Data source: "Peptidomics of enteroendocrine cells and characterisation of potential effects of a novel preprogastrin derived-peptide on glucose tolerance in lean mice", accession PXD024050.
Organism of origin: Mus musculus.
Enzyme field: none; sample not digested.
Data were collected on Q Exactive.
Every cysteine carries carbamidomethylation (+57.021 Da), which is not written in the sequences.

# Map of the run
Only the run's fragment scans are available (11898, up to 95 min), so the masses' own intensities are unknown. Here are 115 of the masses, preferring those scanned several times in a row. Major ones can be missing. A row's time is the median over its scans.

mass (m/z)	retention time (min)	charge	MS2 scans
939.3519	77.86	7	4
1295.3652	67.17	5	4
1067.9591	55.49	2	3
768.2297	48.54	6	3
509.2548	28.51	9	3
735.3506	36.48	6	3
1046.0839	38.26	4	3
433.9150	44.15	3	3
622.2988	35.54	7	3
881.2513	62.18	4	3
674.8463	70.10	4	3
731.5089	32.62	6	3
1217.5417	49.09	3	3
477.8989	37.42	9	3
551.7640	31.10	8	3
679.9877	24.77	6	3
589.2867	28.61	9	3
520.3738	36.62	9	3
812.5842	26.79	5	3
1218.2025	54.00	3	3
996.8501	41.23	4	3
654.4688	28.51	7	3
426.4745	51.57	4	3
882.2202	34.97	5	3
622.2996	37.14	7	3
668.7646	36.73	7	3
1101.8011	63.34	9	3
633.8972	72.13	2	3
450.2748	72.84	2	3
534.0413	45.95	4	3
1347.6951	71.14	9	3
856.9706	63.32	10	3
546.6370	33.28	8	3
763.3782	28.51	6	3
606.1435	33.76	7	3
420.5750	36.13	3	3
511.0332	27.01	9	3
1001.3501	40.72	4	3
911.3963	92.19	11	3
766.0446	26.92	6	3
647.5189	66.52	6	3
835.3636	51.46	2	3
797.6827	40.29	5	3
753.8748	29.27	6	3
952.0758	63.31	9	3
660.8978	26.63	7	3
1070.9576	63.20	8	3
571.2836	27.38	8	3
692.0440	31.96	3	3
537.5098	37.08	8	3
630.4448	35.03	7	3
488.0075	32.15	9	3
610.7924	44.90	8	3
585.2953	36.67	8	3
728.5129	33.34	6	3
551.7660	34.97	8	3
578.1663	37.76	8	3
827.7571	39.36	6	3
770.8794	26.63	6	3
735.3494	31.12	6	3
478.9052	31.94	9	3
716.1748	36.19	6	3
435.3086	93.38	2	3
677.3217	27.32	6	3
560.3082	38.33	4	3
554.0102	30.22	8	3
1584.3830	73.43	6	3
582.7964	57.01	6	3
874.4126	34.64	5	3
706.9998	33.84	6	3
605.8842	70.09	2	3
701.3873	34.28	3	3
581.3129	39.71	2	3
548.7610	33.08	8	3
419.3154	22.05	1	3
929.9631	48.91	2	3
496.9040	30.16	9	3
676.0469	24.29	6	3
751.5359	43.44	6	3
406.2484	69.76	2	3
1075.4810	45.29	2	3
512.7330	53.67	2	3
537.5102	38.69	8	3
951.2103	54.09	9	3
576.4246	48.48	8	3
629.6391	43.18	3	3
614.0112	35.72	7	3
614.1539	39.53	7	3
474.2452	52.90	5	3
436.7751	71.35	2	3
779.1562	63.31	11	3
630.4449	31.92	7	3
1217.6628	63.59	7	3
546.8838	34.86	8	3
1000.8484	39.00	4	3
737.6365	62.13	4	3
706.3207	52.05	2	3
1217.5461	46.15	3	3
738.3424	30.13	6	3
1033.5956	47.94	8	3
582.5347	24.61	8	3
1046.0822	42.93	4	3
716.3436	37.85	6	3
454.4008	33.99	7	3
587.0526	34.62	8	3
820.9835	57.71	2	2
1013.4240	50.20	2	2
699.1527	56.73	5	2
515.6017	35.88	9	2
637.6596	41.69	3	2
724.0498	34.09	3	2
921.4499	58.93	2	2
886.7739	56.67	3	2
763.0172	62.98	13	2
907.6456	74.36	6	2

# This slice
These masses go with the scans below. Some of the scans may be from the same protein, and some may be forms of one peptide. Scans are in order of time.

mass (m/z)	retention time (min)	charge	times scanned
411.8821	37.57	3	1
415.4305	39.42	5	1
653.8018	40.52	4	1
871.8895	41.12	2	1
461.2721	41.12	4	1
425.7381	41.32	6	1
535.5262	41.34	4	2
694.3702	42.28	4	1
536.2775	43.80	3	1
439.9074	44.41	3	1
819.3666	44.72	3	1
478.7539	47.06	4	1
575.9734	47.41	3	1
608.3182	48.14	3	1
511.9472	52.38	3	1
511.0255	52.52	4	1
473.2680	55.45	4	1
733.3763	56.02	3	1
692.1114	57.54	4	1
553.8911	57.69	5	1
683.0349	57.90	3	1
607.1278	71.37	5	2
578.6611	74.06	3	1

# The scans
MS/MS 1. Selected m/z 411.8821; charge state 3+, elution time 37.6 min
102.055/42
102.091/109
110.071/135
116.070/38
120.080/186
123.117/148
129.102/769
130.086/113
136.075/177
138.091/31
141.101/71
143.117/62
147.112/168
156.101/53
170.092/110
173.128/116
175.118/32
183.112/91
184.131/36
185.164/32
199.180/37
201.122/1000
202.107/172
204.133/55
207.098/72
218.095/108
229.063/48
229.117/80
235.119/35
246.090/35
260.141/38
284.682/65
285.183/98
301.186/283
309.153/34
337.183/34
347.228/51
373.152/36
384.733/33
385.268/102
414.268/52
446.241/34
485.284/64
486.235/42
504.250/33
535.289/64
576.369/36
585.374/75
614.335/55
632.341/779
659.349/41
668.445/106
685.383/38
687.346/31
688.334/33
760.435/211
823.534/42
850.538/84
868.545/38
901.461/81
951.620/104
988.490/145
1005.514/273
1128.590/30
Fragment matches: [(147.112, "y(1) +K"), (347.228, "y(3) +SL"), (535.289, "y(5) +GM"), (632.341, "y(6) +P"), (760.435, "y(7) +K"), (446.241, "y(8)++ +M"), (1005.514, "y(9) +N"), (229.117, "b(2) +DL"), (129.102, "y(1)-H2O"), (130.086, "y(1)-NH3"), (614.335, "y(6)-H2O"), (988.490, "y(9)-NH3"), (201.122, "a(2)"), (218.095, "internal NM-CO"), (246.090, "internal NM"), (260.141, "internal MK"), (373.152, "internal PGMS"), (486.235, "internal PGMSL")]
Suggested sequence: DLNMKPGMSLK (confidence 99%)

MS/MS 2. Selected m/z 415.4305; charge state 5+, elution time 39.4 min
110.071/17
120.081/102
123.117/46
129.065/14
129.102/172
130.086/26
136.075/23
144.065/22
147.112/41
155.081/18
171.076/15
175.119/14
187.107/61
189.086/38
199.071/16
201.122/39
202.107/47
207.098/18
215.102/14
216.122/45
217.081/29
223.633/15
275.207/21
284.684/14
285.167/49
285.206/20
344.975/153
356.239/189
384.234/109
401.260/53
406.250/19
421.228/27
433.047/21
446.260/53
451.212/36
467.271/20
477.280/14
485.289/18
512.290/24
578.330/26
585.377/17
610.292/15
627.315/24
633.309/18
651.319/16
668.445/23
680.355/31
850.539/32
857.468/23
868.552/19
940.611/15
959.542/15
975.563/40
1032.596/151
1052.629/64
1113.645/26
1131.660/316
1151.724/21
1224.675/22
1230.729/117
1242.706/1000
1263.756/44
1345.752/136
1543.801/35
Fragment matches: [(147.112, "y(1) +K"), (275.207, "y(2) +K"), (406.250, "y(3) +M"), (477.280, "y(4) +A"), (578.330, "y(5) +T"), (1032.596, "y(9)"), (1131.660, "y(10) +V"), (1230.729, "y(11) +V"), (1345.752, "y(12) +D"), (285.167, "b(3) +ARG"), (384.234, "b(4) +V"), (512.290, "b(5) +Q"), (627.315, "b(6) +D"), (129.102, "y(1)-H2O"), (130.086, "y(1)-NH3"), (1113.645, "y(10)-H2O"), (1543.801, "y(14)-H2O"), (610.292, "b(6)-NH3"), (356.239, "a(4)")]
Suggested sequence: ARGVQDTDVVNRLATAMKK (confidence 99%)

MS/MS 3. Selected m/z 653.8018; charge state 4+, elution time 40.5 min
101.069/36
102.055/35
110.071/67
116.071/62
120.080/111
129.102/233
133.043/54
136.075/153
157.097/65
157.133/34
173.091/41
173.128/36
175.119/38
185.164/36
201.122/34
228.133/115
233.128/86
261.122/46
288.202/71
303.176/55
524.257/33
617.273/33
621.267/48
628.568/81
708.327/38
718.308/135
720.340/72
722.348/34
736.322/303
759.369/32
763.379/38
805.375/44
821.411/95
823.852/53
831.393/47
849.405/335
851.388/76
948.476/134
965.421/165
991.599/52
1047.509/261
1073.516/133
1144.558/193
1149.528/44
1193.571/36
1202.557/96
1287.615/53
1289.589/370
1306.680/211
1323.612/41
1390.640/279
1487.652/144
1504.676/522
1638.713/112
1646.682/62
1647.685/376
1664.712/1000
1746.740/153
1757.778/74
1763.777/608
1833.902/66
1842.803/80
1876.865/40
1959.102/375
Fragment matches: [(175.119, "y(1) +R"), (303.176, "y(2) +Q"), (1073.516, "y(9)"), (1202.557, "y(10) +E"), (1289.589, "y(11) +S"), (1390.640, "y(12) +T"), (1504.676, "y(13) +N"), (1664.712, "y(14) +C"), (1763.777, "y(15) +V"), (1876.865, "y(16) +I"), (736.322, "b(6)"), (849.405, "b(7) +I"), (948.476, "b(8) +V"), (1487.652, "y(13)-NH3"), (1647.685, "y(14)-NH3"), (823.852, "y(14)-H2O++"), (1746.740, "y(15)-NH3"), (718.308, "b(6)-H2O"), (831.393, "b(7)-H2O"), (708.327, "a(6)"), (821.411, "a(7)"), (101.069, "immonium Q"), (102.055, "immonium E"), (120.080, "immonium F"), (133.043, "immonium C(cam)")]
Suggested sequence: RFDESTIVCNTSEGGRWGQEQR (confidence 90%)

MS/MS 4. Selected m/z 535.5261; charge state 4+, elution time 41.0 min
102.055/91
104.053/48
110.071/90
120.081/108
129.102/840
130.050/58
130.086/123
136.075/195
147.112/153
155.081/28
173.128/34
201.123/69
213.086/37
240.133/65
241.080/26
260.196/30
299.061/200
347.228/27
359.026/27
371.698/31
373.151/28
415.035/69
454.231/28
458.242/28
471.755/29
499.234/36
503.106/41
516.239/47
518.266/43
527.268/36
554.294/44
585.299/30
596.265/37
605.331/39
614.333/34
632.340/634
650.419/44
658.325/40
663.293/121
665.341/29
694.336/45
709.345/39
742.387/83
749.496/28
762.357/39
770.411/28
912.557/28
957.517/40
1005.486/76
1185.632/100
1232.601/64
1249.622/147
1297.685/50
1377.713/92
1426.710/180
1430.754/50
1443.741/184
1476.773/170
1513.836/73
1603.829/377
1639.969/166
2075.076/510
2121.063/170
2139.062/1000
Against scan 1, the neutral mass is about 905.45 Da heavier. The peaks in common include that scan's y(1), y(3) and y(6).
Fragment matches: [(147.112, "y(1) +K"), (260.196, "y(2) +L"), (347.228, "y(3) +S"), (632.340, "y(6) +PGM"), (1249.622, "y(11)"), (1377.713, "y(12) +K"), (1476.773, "y(13) +V"), (130.050, "b(1) +[Acetyl]-S"), (663.293, "b(5)"), (762.357, "b(6) +V"), (1005.486, "b(8) +KD"), (1232.601, "b(10) +LN"), (129.102, "y(1)-H2O"), (130.086, "y(1)-NH3"), (518.266, "y(5)-NH3"), (614.333, "y(6)-H2O"), (957.517, "y(9)-CH4SO"), (241.080, "b(2)-H2O"), (516.239, "b(4)-H2O"), (1443.741, "b(12)-CH4SO"), (102.055, "a(1)"), (2139.062, "parent"), (373.151, "internal PGMS"), (104.053, "immonium M"), (120.081, "immonium F")]
Suggested sequence: [Acetyl]-SEKFEVKDLNM[Oxidation]KPGMSLK (confidence 99%)

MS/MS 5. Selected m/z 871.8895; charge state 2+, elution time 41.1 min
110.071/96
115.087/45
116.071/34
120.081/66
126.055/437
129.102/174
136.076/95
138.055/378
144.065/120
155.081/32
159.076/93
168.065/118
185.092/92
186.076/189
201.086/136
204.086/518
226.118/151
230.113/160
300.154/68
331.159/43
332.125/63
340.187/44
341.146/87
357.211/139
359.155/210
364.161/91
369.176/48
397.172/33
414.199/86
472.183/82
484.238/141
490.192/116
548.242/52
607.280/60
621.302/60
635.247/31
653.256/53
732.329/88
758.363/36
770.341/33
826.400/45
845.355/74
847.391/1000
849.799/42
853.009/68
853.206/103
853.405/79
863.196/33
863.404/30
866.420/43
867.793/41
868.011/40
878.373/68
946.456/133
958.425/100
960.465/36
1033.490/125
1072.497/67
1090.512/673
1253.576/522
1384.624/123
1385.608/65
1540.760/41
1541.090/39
Fragment matches: [(116.071, "y(1) +P"), (300.154, "y(3) +PS"), (484.238, "y(5) +PS"), (621.302, "y(6) +H"), (847.391, "y(8) +PE"), (946.456, "y(9) +V"), (1033.490, "y(10) +S"), (1090.512, "y(11) +G"), (1253.576, "y(12) +Y"), (1384.624, "y(13) +M"), (159.076, "b(2) +SA"), (230.113, "b(3) +A"), (359.155, "b(4) +E"), (490.192, "b(5) +M"), (653.256, "b(6) +Y"), (185.092, "y(2)-H2O"), (369.176, "y(4)-H2O"), (732.329, "y(7)-H2O"), (1072.497, "y(11)-H2O"), (341.146, "b(4)-H2O"), (472.183, "b(5)-H2O"), (635.247, "b(6)-H2O"), (878.373, "b(9)-H2O"), (331.159, "a(4)"), (201.086, "internal AE"), (332.125, "internal AEM"), (364.161, "internal PEH"), (548.242, "internal PEHPS"), (110.071, "immonium H"), (136.076, "immonium Y")]
Suggested sequence: SAAEMYGSVPEHPSPSP (confidence 99%)

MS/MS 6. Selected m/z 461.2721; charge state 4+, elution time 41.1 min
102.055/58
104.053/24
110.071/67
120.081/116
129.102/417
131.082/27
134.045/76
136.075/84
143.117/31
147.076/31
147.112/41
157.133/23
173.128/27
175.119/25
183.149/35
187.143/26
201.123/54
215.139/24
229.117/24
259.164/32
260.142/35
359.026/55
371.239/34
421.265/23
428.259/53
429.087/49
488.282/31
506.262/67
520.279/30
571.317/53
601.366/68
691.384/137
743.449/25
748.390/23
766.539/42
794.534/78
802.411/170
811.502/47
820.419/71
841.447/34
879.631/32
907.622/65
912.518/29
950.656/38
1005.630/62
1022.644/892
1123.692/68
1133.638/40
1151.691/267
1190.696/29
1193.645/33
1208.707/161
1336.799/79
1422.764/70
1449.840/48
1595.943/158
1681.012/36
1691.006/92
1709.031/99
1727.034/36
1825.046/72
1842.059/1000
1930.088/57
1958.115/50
Fragment matches: [(134.045, "y(1) +D"), (506.262, "y(4) +MKL"), (691.384, "y(6) +GK"), (820.419, "y(7) +E"), (794.534, "b(7)"), (907.622, "b(8) +L"), (1022.644, "b(9) +D"), (1151.691, "b(10) +E"), (1208.707, "b(11) +G"), (1336.799, "b(12) +K"), (1595.943, "b(14) +MK"), (1709.031, "b(15) +L"), (229.117, "y(2)-H2O"), (802.411, "y(7)-H2O"), (1005.630, "b(9)-NH3"), (1190.696, "b(11)-H2O"), (1449.840, "b(13)-H2O"), (1691.006, "b(15)-H2O"), (766.539, "a(7)"), (1123.692, "a(10)"), (1842.059, "parent"), (260.142, "internal KM"), (102.055, "immonium E"), (104.053, "immonium M")]
Suggested sequence: RLVRIGVLDEGKMKLD (confidence 99%)

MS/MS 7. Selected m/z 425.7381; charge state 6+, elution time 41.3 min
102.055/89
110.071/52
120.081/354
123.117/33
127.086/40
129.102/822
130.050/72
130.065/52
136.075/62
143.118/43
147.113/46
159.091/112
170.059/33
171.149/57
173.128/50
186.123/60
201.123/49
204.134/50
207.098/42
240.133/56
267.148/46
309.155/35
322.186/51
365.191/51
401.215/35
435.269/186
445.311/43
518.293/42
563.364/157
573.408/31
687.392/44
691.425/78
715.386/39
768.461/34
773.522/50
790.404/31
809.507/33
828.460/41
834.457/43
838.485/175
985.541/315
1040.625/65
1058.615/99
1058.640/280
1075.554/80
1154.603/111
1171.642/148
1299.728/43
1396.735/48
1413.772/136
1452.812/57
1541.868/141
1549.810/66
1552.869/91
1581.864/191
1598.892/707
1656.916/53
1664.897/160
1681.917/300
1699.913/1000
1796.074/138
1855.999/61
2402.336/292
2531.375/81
Fragment matches: [(147.113, "y(1) +K"), (204.134, "y(2) +G"), (445.311, "y(4) +IK"), (573.408, "y(5) +K"), (773.522, "y(7) +SL"), (1058.640, "y(10) +PGM"), (130.050, "b(1) +[Acetyl]-S"), (129.102, "y(1)-H2O"), (186.123, "y(2)-H2O"), (1040.625, "y(10)-H2O"), (2402.336, "y(21)-H2O"), (102.055, "a(1)"), (120.081, "immonium F")]
Suggested sequence: [Acetyl]-SEKFEVKDLNMKPGMSLKIKGK (confidence 90%)

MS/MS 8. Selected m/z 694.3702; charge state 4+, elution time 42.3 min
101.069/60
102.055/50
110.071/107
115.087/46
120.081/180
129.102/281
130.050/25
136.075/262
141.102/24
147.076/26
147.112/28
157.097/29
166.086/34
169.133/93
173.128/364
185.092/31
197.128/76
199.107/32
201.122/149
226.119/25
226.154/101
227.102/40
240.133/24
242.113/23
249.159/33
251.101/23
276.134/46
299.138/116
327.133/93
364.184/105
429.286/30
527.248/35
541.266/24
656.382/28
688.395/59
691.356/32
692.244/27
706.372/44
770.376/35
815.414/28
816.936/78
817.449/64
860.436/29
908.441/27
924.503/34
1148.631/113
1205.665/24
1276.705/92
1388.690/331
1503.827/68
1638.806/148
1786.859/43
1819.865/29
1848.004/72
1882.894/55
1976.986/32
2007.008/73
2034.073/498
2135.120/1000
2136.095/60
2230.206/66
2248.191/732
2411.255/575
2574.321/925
Fragment matches: [(147.112, "y(1) +K"), (1205.665, "y(10)"), (1276.705, "y(11) +A"), (688.395, "y(12)++ +V"), (1503.827, "y(13) +Q"), (816.936, "y(14)++ +E"), (1848.004, "y(16) +SK"), (924.503, "y(16)++"), (2034.073, "y(18) +GE"), (2135.120, "y(19) +T"), (2248.191, "y(20) +I"), (2411.255, "y(21) +Y"), (2574.321, "y(22) +Y"), (201.122, "b(2) +SI"), (364.184, "b(3) +Y"), (527.248, "b(4) +Y"), (129.102, "y(1)-H2O"), (173.128, "a(2)"), (299.138, "internal YY-CO"), (327.133, "internal YY"), (541.266, "internal YYIT"), (101.069, "immonium Q"), (102.055, "immonium E"), (120.081, "immonium F"), (136.075, "immonium Y")]
Suggested sequence: SIYYITGESKEQVANSAFVERVRK (confidence 99%)

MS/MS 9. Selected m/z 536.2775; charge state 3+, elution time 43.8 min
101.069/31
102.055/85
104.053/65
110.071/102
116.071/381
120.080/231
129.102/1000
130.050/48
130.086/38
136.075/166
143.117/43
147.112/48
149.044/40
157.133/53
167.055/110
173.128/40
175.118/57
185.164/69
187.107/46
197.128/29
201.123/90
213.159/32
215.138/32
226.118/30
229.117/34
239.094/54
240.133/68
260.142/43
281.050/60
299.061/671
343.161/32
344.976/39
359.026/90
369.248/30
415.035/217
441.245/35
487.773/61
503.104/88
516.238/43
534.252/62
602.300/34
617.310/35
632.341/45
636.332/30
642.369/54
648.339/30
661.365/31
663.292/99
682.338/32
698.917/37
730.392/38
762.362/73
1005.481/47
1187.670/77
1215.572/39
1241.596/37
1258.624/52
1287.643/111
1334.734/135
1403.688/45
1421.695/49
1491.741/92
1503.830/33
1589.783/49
Relative to scan 4, this peptide measures about 532.26 Da lighter. Recurring here: that scan's b(1), b(5), b(6) and b(8).
Fragment matches: [(116.071, "y(1) +P"), (130.050, "b(1) +[Acetyl]-S"), (534.252, "b(4) +EKF"), (663.292, "b(5) +E"), (762.362, "b(6) +V"), (1005.481, "b(8) +KD"), (1491.741, "b(12)"), (602.300, "y(10)-NH3++"), (516.238, "b(4)-H2O"), (1215.572, "b(10)-NH3"), (102.055, "a(1)"), (343.161, "internal DLN"), (104.053, "immonium M"), (120.080, "immonium F")]
Suggested sequence: [Acetyl]-SEKFEVKDLNMKP (confidence 99%)

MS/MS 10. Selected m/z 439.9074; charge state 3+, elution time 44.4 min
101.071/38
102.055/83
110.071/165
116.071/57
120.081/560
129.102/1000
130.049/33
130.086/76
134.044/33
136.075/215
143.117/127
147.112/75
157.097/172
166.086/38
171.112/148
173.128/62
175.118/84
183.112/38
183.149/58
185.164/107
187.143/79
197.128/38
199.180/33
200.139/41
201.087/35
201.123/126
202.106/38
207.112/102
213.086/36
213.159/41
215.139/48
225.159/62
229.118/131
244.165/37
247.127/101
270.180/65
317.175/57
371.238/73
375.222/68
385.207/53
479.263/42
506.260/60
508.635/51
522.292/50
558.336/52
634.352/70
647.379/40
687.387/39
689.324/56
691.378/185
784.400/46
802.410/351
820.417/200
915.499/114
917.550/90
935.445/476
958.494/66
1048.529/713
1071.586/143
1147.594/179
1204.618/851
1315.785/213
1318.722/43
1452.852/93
Compared with scan 6, the neutral mass is about 524.36 Da lighter. The peaks in common include scan 6's y(1), y(4), y(6) and y(7). Shifted by that mass: that scan's b(7) to 270.180 (b(3) here), b(14) to 1071.586 (b(10) here).
Fragment matches: [(134.044, "y(1) +D"), (247.127, "y(2) +L"), (375.222, "y(3) +K"), (506.260, "y(4) +M"), (634.352, "y(5) +K"), (691.378, "y(6) +G"), (820.417, "y(7) +E"), (935.445, "y(8) +D"), (1048.529, "y(9) +L"), (1147.594, "y(10) +V"), (1204.618, "y(11) +G"), (171.112, "b(2) +IG"), (270.180, "b(3) +V"), (1071.586, "b(10)"), (229.118, "y(2)-H2O"), (802.410, "y(7)-H2O"), (143.117, "a(2)"), (129.102, "internal GV-CO"), (157.097, "internal GV"), (185.164, "internal VL-CO"), (213.159, "internal VL"), (385.207, "internal GVLD"), (102.055, "immonium E")]
Suggested sequence: IGVLDEGKMKLD (confidence 99%)

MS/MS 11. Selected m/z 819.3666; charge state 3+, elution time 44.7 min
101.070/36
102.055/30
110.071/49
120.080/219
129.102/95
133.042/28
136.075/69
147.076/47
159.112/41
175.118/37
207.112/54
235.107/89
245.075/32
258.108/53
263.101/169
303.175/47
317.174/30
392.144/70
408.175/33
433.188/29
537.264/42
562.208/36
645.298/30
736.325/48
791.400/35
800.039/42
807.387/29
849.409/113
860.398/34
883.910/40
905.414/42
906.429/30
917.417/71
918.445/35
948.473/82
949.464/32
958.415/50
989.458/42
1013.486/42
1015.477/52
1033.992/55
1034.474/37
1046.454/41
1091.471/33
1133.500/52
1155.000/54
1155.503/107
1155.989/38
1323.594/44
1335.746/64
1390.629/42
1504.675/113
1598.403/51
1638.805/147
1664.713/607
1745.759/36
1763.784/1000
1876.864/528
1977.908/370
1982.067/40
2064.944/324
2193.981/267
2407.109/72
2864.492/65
Relative to scan 3, the neutral mass is about 156.10 Da lighter. Shared peaks include scan 3's y(1), y(2), y(12), y(13), y(14), y(15) and y(16).
Fragment matches: [(175.118, "y(1) +R"), (303.175, "y(2) +Q"), (537.264, "y(9)++"), (645.298, "y(11)++ +SE"), (1390.629, "y(12) +T"), (1504.675, "y(13) +N"), (1664.713, "y(14) +C"), (1763.784, "y(15) +V"), (1876.864, "y(16) +I"), (1977.908, "y(17) +T"), (989.458, "y(17)++"), (2064.944, "y(18) +S"), (2193.981, "y(19) +E"), (1155.000, "y(20)++ +D"), (263.101, "b(2) +FD"), (392.144, "b(3) +E"), (1745.759, "y(15)-H2O"), (562.208, "b(5)-H2O"), (235.107, "a(2)"), (245.075, "internal DE"), (258.108, "internal QE"), (101.070, "immonium Q"), (102.055, "immonium E"), (120.080, "immonium F"), (133.042, "immonium C(cam)"), (1155.503, "y(20)++ iso1")]
Suggested sequence: FDESTIVCNTSEGGRWGQEQR (confidence 95%)

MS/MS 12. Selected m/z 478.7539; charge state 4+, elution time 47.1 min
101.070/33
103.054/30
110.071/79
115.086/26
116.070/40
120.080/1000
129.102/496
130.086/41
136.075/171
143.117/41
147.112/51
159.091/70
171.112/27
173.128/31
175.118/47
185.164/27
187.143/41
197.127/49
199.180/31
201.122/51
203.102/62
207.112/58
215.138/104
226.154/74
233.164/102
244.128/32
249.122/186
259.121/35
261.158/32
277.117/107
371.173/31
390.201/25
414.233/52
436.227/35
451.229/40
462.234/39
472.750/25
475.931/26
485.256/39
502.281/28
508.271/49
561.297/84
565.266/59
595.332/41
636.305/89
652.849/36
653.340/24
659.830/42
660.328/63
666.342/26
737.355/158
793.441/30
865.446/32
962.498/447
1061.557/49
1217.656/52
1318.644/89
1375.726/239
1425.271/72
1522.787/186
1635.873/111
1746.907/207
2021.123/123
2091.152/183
Fragment matches: [(175.118, "y(1) +R"), (436.227, "y(3) +NF"), (565.266, "y(4) +E"), (636.305, "y(5) +A"), (737.355, "y(6) +T"), (865.446, "y(7) +K"), (962.498, "y(8) +P"), (1061.557, "y(9) +V"), (595.332, "y(10)++ +K"), (652.849, "y(11)++ +D"), (1375.726, "y(12) +A"), (1522.787, "y(13) +F"), (508.271, "y(13)+++"), (1635.873, "y(14) +L"), (277.117, "b(2) +FE"), (390.201, "b(3) +L"), (472.750, "y(8)-H2O++"), (1746.907, "y(15)-H2O"), (249.122, "a(2)"), (197.127, "internal VP"), (226.154, "internal PK"), (233.164, "internal LF-CO"), (244.128, "internal DK"), (261.158, "internal LF"), (414.233, "internal ADKV"), (462.234, "internal FADK"), (120.080, "immonium F")]
Suggested sequence: FELFADKVPKTAENFR (confidence 99%)

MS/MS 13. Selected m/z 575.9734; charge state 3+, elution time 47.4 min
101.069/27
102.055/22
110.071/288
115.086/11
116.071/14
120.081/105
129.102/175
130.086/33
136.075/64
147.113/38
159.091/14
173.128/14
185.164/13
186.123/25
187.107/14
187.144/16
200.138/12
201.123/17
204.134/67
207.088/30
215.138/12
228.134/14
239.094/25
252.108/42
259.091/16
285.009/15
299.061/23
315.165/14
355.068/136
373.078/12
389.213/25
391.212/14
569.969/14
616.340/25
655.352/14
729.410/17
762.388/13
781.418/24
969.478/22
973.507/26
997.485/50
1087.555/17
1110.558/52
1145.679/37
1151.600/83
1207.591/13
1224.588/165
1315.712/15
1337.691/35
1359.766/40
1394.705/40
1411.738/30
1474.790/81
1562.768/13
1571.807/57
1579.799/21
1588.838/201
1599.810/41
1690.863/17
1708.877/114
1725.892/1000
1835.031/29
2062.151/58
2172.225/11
Fragment matches: [(147.113, "y(1) +K"), (204.134, "y(2) +G"), (389.213, "y(4) +GQ"), (616.340, "y(6) +NL"), (1145.679, "y(10)"), (1359.766, "y(12) +VD"), (1474.790, "y(13) +D"), (1588.838, "y(14) +N"), (252.108, "b(2) +HN"), (997.485, "b(8)"), (1110.558, "b(9) +I"), (1224.588, "b(10) +N"), (1337.691, "b(11) +L"), (1394.705, "b(12) +G"), (1579.799, "b(14) +QG"), (129.102, "y(1)-H2O"), (130.086, "y(1)-NH3"), (186.123, "y(2)-H2O"), (187.107, "y(2)-NH3"), (315.165, "y(3)-NH3"), (1571.807, "y(14)-NH3"), (1207.591, "b(10)-NH3"), (1562.768, "b(14)-NH3"), (569.969, "parent-H2O+++"), (1725.892, "parent"), (110.071, "immonium H"), (120.081, "immonium F")]
Suggested sequence: HNDVDRFLINLGQGK (confidence 99%)

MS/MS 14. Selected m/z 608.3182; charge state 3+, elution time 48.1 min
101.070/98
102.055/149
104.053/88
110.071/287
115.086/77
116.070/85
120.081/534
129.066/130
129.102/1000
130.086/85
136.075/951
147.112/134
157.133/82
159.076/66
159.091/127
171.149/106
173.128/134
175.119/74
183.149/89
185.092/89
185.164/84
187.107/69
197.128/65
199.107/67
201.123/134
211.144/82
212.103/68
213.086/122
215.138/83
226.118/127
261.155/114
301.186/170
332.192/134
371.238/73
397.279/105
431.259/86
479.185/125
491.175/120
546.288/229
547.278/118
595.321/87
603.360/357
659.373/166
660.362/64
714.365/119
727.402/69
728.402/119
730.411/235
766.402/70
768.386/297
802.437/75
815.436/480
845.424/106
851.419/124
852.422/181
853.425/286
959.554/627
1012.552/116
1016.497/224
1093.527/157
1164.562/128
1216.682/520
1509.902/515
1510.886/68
Fragment matches: [(147.112, "y(1) +K"), (261.155, "y(2) +N"), (332.192, "y(3) +A"), (431.259, "y(4) +V"), (546.288, "y(5) +D"), (659.373, "y(6) +L"), (730.411, "y(7) +A"), (845.424, "y(8) +D"), (603.360, "b(5)"), (815.436, "b(7) +PD"), (1093.527, "b(9) +YD"), (1164.562, "b(10) +A"), (129.102, "y(1)-H2O"), (130.086, "y(1)-NH3"), (491.175, "internal PDYD"), (136.075, "immonium Y")]
Suggested sequence: YVRLAPDYDALDVANK (confidence 99%)

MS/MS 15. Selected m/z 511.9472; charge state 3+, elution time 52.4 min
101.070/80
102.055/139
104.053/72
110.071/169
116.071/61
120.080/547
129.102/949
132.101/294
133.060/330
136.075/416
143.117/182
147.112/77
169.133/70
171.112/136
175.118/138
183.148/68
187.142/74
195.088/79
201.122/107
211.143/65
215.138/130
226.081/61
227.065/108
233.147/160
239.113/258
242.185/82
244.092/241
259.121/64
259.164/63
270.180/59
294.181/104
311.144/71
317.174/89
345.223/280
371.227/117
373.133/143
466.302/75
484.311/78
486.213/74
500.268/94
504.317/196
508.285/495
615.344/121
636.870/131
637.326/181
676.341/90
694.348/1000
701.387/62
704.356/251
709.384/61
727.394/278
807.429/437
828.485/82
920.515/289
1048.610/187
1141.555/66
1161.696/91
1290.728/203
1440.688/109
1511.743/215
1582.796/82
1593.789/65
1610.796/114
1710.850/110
Fragment matches: [(175.118, "y(1) +R"), (345.223, "y(3) +GL"), (508.285, "y(4) +Y"), (637.326, "y(5) +E"), (694.348, "y(6) +G"), (807.429, "y(7) +I"), (920.515, "y(8) +L"), (1048.610, "y(9) +K"), (1161.696, "y(10) +L"), (1290.728, "y(11) +E"), (244.092, "b(2) +DQ"), (373.133, "b(3) +E"), (486.213, "b(4) +L"), (727.394, "b(6) +KL"), (676.341, "y(6)-H2O"), (636.870, "y(11)-H2O++"), (701.387, "y(12)-NH3++"), (226.081, "b(2)-H2O"), (227.065, "b(2)-NH3"), (709.384, "b(6)-H2O"), (143.117, "internal IG-CO"), (171.112, "internal IG"), (242.185, "internal LK"), (371.227, "internal ELK"), (484.311, "internal ELKL"), (101.070, "immonium Q"), (102.055, "immonium E"), (136.075, "immonium Y")]
Suggested sequence: DQELKLIGEYGLR (confidence 99%)

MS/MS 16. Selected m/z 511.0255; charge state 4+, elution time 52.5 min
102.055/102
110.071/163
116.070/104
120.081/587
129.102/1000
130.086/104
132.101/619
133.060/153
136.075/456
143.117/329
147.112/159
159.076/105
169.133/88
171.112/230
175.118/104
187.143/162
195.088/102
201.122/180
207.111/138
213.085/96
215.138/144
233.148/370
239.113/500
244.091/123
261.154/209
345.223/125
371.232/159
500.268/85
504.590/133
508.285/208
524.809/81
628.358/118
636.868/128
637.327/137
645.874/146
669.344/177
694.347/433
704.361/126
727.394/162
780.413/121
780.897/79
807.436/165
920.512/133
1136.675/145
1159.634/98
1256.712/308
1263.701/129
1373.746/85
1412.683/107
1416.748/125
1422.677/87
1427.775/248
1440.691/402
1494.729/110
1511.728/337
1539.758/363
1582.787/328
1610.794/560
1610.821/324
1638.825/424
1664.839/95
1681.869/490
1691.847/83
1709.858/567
Fragment matches: [(132.101, "y(1) +I"), (233.148, "y(2) +T"), (239.113, "b(2) +TH"), (1440.691, "b(13)"), (1539.758, "b(14) +V"), (1638.825, "b(15) +V"), (1709.858, "b(16) +A"), (637.327, "b(18)+++ +VT"), (215.138, "y(2)-H2O"), (1422.677, "b(13)-H2O"), (1691.847, "b(16)-H2O"), (1610.821, "a(15)"), (1681.869, "a(16)"), (102.055, "immonium E"), (110.071, "immonium H")]
Suggested sequence: THSEDDKDLSKIAVVAVTI (confidence 90%)

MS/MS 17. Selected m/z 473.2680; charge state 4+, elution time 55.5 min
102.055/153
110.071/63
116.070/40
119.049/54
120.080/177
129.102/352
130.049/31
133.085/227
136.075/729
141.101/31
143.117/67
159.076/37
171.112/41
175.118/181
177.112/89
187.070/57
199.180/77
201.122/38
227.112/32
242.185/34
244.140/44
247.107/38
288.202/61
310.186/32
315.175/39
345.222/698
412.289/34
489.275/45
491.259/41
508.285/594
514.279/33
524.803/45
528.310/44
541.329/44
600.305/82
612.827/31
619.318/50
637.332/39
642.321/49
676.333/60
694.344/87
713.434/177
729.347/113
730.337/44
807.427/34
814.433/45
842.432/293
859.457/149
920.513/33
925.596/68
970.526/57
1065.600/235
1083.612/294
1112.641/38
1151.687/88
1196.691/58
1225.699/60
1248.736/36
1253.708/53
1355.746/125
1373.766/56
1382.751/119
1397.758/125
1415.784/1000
Against scan 15, the neutral mass is about 356.22 Da heavier. The peaks in common include that scan's y(1), y(3), y(4), y(5), y(6), y(7) and y(8). Shifted by that mass: scan 15's b(2) to 600.305 (b(5) here), b(3) to 729.347 (b(6) here), b(4) to 842.432 (b(7) here), b(6) to 1083.612 (b(9) here).
Fragment matches: [(175.118, "y(1) +R"), (288.202, "y(2) +L"), (345.222, "y(3) +G"), (508.285, "y(4) +Y"), (637.332, "y(5) +E"), (694.344, "y(6) +G"), (807.427, "y(7) +I"), (920.513, "y(8) +L"), (524.803, "y(9)++ +K"), (244.140, "b(2) +SR"), (600.305, "b(5) +LDQ"), (729.347, "b(6) +E"), (842.432, "b(7) +L"), (970.526, "b(8) +K"), (1083.612, "b(9) +L"), (1196.691, "b(10) +I"), (1253.708, "b(11) +G"), (1382.751, "b(12) +E"), (491.259, "y(4)-NH3"), (619.318, "y(5)-H2O"), (676.333, "y(6)-H2O"), (227.112, "b(2)-NH3"), (1065.600, "b(9)-H2O"), (814.433, "a(7)"), (143.117, "internal IG-CO"), (159.076, "internal GE-CO"), (171.112, "internal IG"), (187.070, "internal GE"), (242.185, "internal LK"), (412.289, "internal KLIG"), (102.055, "immonium E"), (136.075, "immonium Y")]
Suggested sequence: SRLDQELKLIGEYGLR (confidence 99%)

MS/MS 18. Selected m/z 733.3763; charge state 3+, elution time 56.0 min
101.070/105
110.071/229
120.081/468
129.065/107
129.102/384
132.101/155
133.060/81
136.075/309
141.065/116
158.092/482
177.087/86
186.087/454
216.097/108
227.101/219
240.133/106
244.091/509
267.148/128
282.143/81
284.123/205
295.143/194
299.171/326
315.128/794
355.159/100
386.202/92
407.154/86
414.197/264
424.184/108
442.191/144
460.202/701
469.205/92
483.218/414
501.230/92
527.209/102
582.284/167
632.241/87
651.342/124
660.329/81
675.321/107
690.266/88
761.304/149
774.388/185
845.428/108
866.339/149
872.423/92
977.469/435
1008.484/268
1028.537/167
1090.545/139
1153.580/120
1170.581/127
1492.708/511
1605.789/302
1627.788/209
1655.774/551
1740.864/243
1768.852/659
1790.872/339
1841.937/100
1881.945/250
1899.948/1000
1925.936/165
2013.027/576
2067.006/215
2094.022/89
Fragment matches: [(132.101, "y(1) +L"), (660.329, "y(5)"), (1028.537, "y(9)"), (1899.948, "y(18)"), (2013.027, "y(19) +L"), (186.087, "b(2) +NA"), (299.171, "b(3) +L"), (1170.581, "b(12)"), (1790.872, "b(18)"), (977.469, "b(19)++ +Y"), (2067.006, "b(20) +I"), (1881.945, "y(18)-H2O"), (282.143, "b(3)-NH3"), (158.092, "a(2)"), (244.091, "internal GAD"), (110.071, "immonium H"), (136.075, "immonium Y")]
Suggested sequence: NALGGADRLTSNPLASHDYIL (confidence 90%)

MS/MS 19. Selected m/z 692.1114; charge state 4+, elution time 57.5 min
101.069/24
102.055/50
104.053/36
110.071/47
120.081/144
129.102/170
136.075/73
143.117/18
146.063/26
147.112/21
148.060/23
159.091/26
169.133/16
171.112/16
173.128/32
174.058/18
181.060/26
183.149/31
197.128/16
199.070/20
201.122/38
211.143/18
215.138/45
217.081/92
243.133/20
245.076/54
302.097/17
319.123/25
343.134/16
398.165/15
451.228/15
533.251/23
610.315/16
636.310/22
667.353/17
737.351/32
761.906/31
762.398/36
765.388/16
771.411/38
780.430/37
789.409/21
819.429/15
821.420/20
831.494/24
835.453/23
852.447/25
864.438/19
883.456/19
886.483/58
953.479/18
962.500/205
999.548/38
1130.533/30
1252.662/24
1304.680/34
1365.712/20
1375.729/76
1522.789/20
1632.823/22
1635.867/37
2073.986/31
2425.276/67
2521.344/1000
Relative to scan 12, this peptide measures about 853.43 Da heavier. Shared peaks include that scan's y(5), y(6), y(8), y(12), y(13) and y(14). Shifted by that mass: that scan's b(2) to 1130.533 (b(10) here).
Fragment matches: [(636.310, "y(5)"), (737.351, "y(6) +T"), (962.500, "y(8) +PK"), (1304.680, "y(11) +DKV"), (1375.729, "y(12) +A"), (1522.789, "y(13) +F"), (761.906, "y(13)++"), (1635.867, "y(14) +L"), (2521.344, "y(22)"), (245.076, "b(2) +DE"), (1130.533, "b(10)"), (864.438, "b(23)+++"), (1252.662, "y(22)-NH3++"), (217.081, "a(2)"), (143.117, "internal LG-CO"), (169.133, "internal VP-CO"), (171.112, "internal LG"), (183.149, "internal PL-CO"), (197.128, "internal VP"), (211.143, "internal PL"), (215.138, "internal EL-CO"), (243.133, "internal EL"), (102.055, "immonium E"), (120.081, "immonium F")]
Suggested sequence: DEPLGRVSFELFADKVPKTAENFR (confidence 90%)

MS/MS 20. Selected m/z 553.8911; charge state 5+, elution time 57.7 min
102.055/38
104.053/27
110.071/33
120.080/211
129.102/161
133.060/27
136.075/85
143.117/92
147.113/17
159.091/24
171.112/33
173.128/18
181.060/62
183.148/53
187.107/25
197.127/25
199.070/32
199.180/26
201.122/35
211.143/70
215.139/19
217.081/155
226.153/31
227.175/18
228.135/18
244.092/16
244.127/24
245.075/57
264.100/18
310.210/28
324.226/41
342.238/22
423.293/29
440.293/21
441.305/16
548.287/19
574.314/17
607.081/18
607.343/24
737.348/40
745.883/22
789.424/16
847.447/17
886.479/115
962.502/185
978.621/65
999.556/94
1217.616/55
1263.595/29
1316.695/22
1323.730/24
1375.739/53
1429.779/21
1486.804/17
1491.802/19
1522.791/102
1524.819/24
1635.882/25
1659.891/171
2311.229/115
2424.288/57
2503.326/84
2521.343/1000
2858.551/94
Same neutral mass as scan 19, at another charge and at about the same time. The peaks in common include scan 19's b(2), y(6), y(8), y(12), y(13), y(14) and y(22).
Fragment matches: [(737.348, "y(6)"), (962.502, "y(8) +PK"), (1375.739, "y(12)"), (1522.791, "y(13) +F"), (1635.882, "y(14) +L"), (2424.288, "y(21)"), (2521.343, "y(22) +P"), (245.075, "b(2) +DE"), (2503.326, "y(22)-H2O"), (1316.695, "y(23)-H2O++"), (217.081, "a(2)"), (143.117, "internal LG-CO"), (171.112, "internal LG"), (183.148, "internal PL-CO"), (187.107, "internal VS"), (197.127, "internal VP"), (211.143, "internal PL"), (226.153, "internal PK"), (244.092, "internal EN"), (244.127, "internal DK"), (102.055, "immonium E"), (120.080, "immonium F")]
Suggested sequence: DEPLGRVSFELFADKVPKTAENFR (confidence 90%)

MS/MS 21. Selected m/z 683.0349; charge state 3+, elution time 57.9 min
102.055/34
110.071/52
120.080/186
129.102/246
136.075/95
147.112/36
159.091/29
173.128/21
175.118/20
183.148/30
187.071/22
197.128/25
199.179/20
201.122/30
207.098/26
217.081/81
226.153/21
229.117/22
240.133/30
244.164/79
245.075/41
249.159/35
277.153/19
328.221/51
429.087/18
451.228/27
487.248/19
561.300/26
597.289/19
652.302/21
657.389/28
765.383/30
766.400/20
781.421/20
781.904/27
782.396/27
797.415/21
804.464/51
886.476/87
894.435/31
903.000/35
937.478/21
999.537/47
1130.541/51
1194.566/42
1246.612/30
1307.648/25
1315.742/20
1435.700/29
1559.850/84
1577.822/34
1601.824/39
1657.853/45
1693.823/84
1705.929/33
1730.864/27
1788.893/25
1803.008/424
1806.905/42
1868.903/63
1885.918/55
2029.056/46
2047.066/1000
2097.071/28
Against scan 19, the neutral mass is about 718.33 Da lighter. Shared peaks include scan 19's b(2) and b(10). Moved by the same mass: that scan's y(8) to 244.164 (y(2) here), y(12) to 657.389 (y(6) here), y(13) to 804.464 (y(7) here), y(22) to 1803.008 (y(16) here).
Fragment matches: [(147.112, "y(1) +K"), (244.164, "y(2) +P"), (657.389, "y(6)"), (804.464, "y(7) +F"), (1803.008, "y(16)"), (245.075, "b(2) +DE"), (1130.541, "b(10)"), (129.102, "y(1)-H2O"), (226.153, "y(2)-H2O"), (217.081, "a(2)"), (2047.066, "parent"), (102.055, "immonium E"), (120.080, "immonium F")]
Suggested sequence: DEPLGRVSFELFADKVPK (confidence 90%)

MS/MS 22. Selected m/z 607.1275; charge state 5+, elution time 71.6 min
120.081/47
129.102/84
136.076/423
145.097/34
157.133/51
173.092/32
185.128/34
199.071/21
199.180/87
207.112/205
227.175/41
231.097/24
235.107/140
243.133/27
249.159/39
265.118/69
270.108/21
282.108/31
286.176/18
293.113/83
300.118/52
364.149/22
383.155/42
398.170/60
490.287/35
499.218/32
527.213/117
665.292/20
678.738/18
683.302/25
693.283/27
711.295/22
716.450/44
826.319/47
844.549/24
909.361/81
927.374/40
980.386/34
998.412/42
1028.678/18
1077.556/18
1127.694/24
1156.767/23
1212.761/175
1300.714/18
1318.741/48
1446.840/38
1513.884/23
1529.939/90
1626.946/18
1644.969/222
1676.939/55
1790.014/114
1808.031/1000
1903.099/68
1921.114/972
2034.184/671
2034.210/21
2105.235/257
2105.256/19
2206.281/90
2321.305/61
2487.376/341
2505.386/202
Fragment matches: no assignments
Suggested sequence: unassigned

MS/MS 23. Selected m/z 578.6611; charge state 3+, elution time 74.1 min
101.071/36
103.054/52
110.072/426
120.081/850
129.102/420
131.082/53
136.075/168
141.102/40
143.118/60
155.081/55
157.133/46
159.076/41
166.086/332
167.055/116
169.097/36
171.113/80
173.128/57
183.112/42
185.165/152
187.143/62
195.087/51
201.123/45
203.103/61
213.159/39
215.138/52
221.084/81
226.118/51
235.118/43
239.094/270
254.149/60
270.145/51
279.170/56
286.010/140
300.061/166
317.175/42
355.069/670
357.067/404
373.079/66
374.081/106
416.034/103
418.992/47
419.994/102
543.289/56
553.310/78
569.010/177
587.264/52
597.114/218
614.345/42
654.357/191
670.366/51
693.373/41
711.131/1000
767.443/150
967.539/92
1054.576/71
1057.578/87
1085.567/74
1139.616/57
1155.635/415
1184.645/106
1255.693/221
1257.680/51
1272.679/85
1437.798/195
Fragment matches: [(166.086, "y(1) +F"), (279.170, "y(2) +I"), (587.264, "b(5)"), (1085.567, "b(10)"), (543.289, "b(10)++"), (1184.645, "b(11) +V"), (1255.693, "b(12) +A"), (1437.798, "b(14)-H2O"), (1057.578, "a(10)"), (120.081, "immonium F")]
Suggested sequence: DDKDLSKIAVVAVTIF (confidence 90%)

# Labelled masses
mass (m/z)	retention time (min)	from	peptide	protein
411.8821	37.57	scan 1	DLNMKPGMSLK	Lgals2
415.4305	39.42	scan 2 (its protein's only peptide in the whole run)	ARGVQDTDVVNRLATAMKK	Hkdc1 (rests on one peptide)
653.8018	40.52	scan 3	RFDESTIVCNTSEGGRWGQEQR	Lgals2
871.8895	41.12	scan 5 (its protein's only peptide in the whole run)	SAAEMYGSVPEHPSPSP	Hnrnpc (rests on one peptide)
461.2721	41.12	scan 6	RLVRIGVLDEGKMKLD	Rps9
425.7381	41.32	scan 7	[Acetyl]-SEKFEVKDLNMKPGMSLKIKGK	Lgals2
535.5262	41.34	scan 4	[Acetyl]-SEKFEVKDLNM[Oxidation]KPGMSLK	Lgals2
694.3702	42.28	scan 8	SIYYITGESKEQVANSAFVERVRK	Hsp90ab1
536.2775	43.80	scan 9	[Acetyl]-SEKFEVKDLNMKP	Lgals2
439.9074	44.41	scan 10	IGVLDEGKMKLD	Rps9
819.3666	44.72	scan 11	FDESTIVCNTSEGGRWGQEQR	Lgals2
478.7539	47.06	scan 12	FELFADKVPKTAENFR	Ppia
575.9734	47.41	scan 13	HNDVDRFLINLGQGK	Lgals2
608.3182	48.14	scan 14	YVRLAPDYDALDVANK	Rpl23a
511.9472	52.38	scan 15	DQELKLIGEYGLR	Rps9
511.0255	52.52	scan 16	THSEDDKDLSKIAVVAVTI	Areg
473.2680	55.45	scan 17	SRLDQELKLIGEYGLR	Rps9
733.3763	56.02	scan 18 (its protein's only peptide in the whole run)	NALGGADRLTSNPLASHDYIL	Ergic1 (rests on one peptide)
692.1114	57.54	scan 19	DEPLGRVSFELFADKVPKTAENFR	Ppia
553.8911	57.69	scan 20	DEPLGRVSFELFADKVPKTAENFR	Ppia
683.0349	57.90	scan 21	DEPLGRVSFELFADKVPK	Ppia
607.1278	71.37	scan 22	unassigned	-
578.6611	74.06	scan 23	DDKDLSKIAVVAVTIF	Areg

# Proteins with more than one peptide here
- Scans 1, 3, 4, 7, 9, 11 and 13: 7 peptides of Galectin-2 (Lgals2, Q9CQW5). These scans cover residues 2-23, 25-39 and 49-70 of its 130 residues.
- Scans 6, 10, 15 and 17: 4 peptides of Small ribosomal subunit protein uS4 (Rps9, Q6ZWN5). These scans cover residues 23-38 and 80-95 of its 194 residues.
- Scans 12, 19, 20 and 21: 3 peptides of Peptidyl-prolyl cis-trans isomerase A (Ppia, P17742). These scans cover residues 14-37 of its 164 residues.
- Scans 16 and 23: 2 peptides of Amphiregulin (Areg, P31955). These scans cover residues 181-200 of its 248 residues.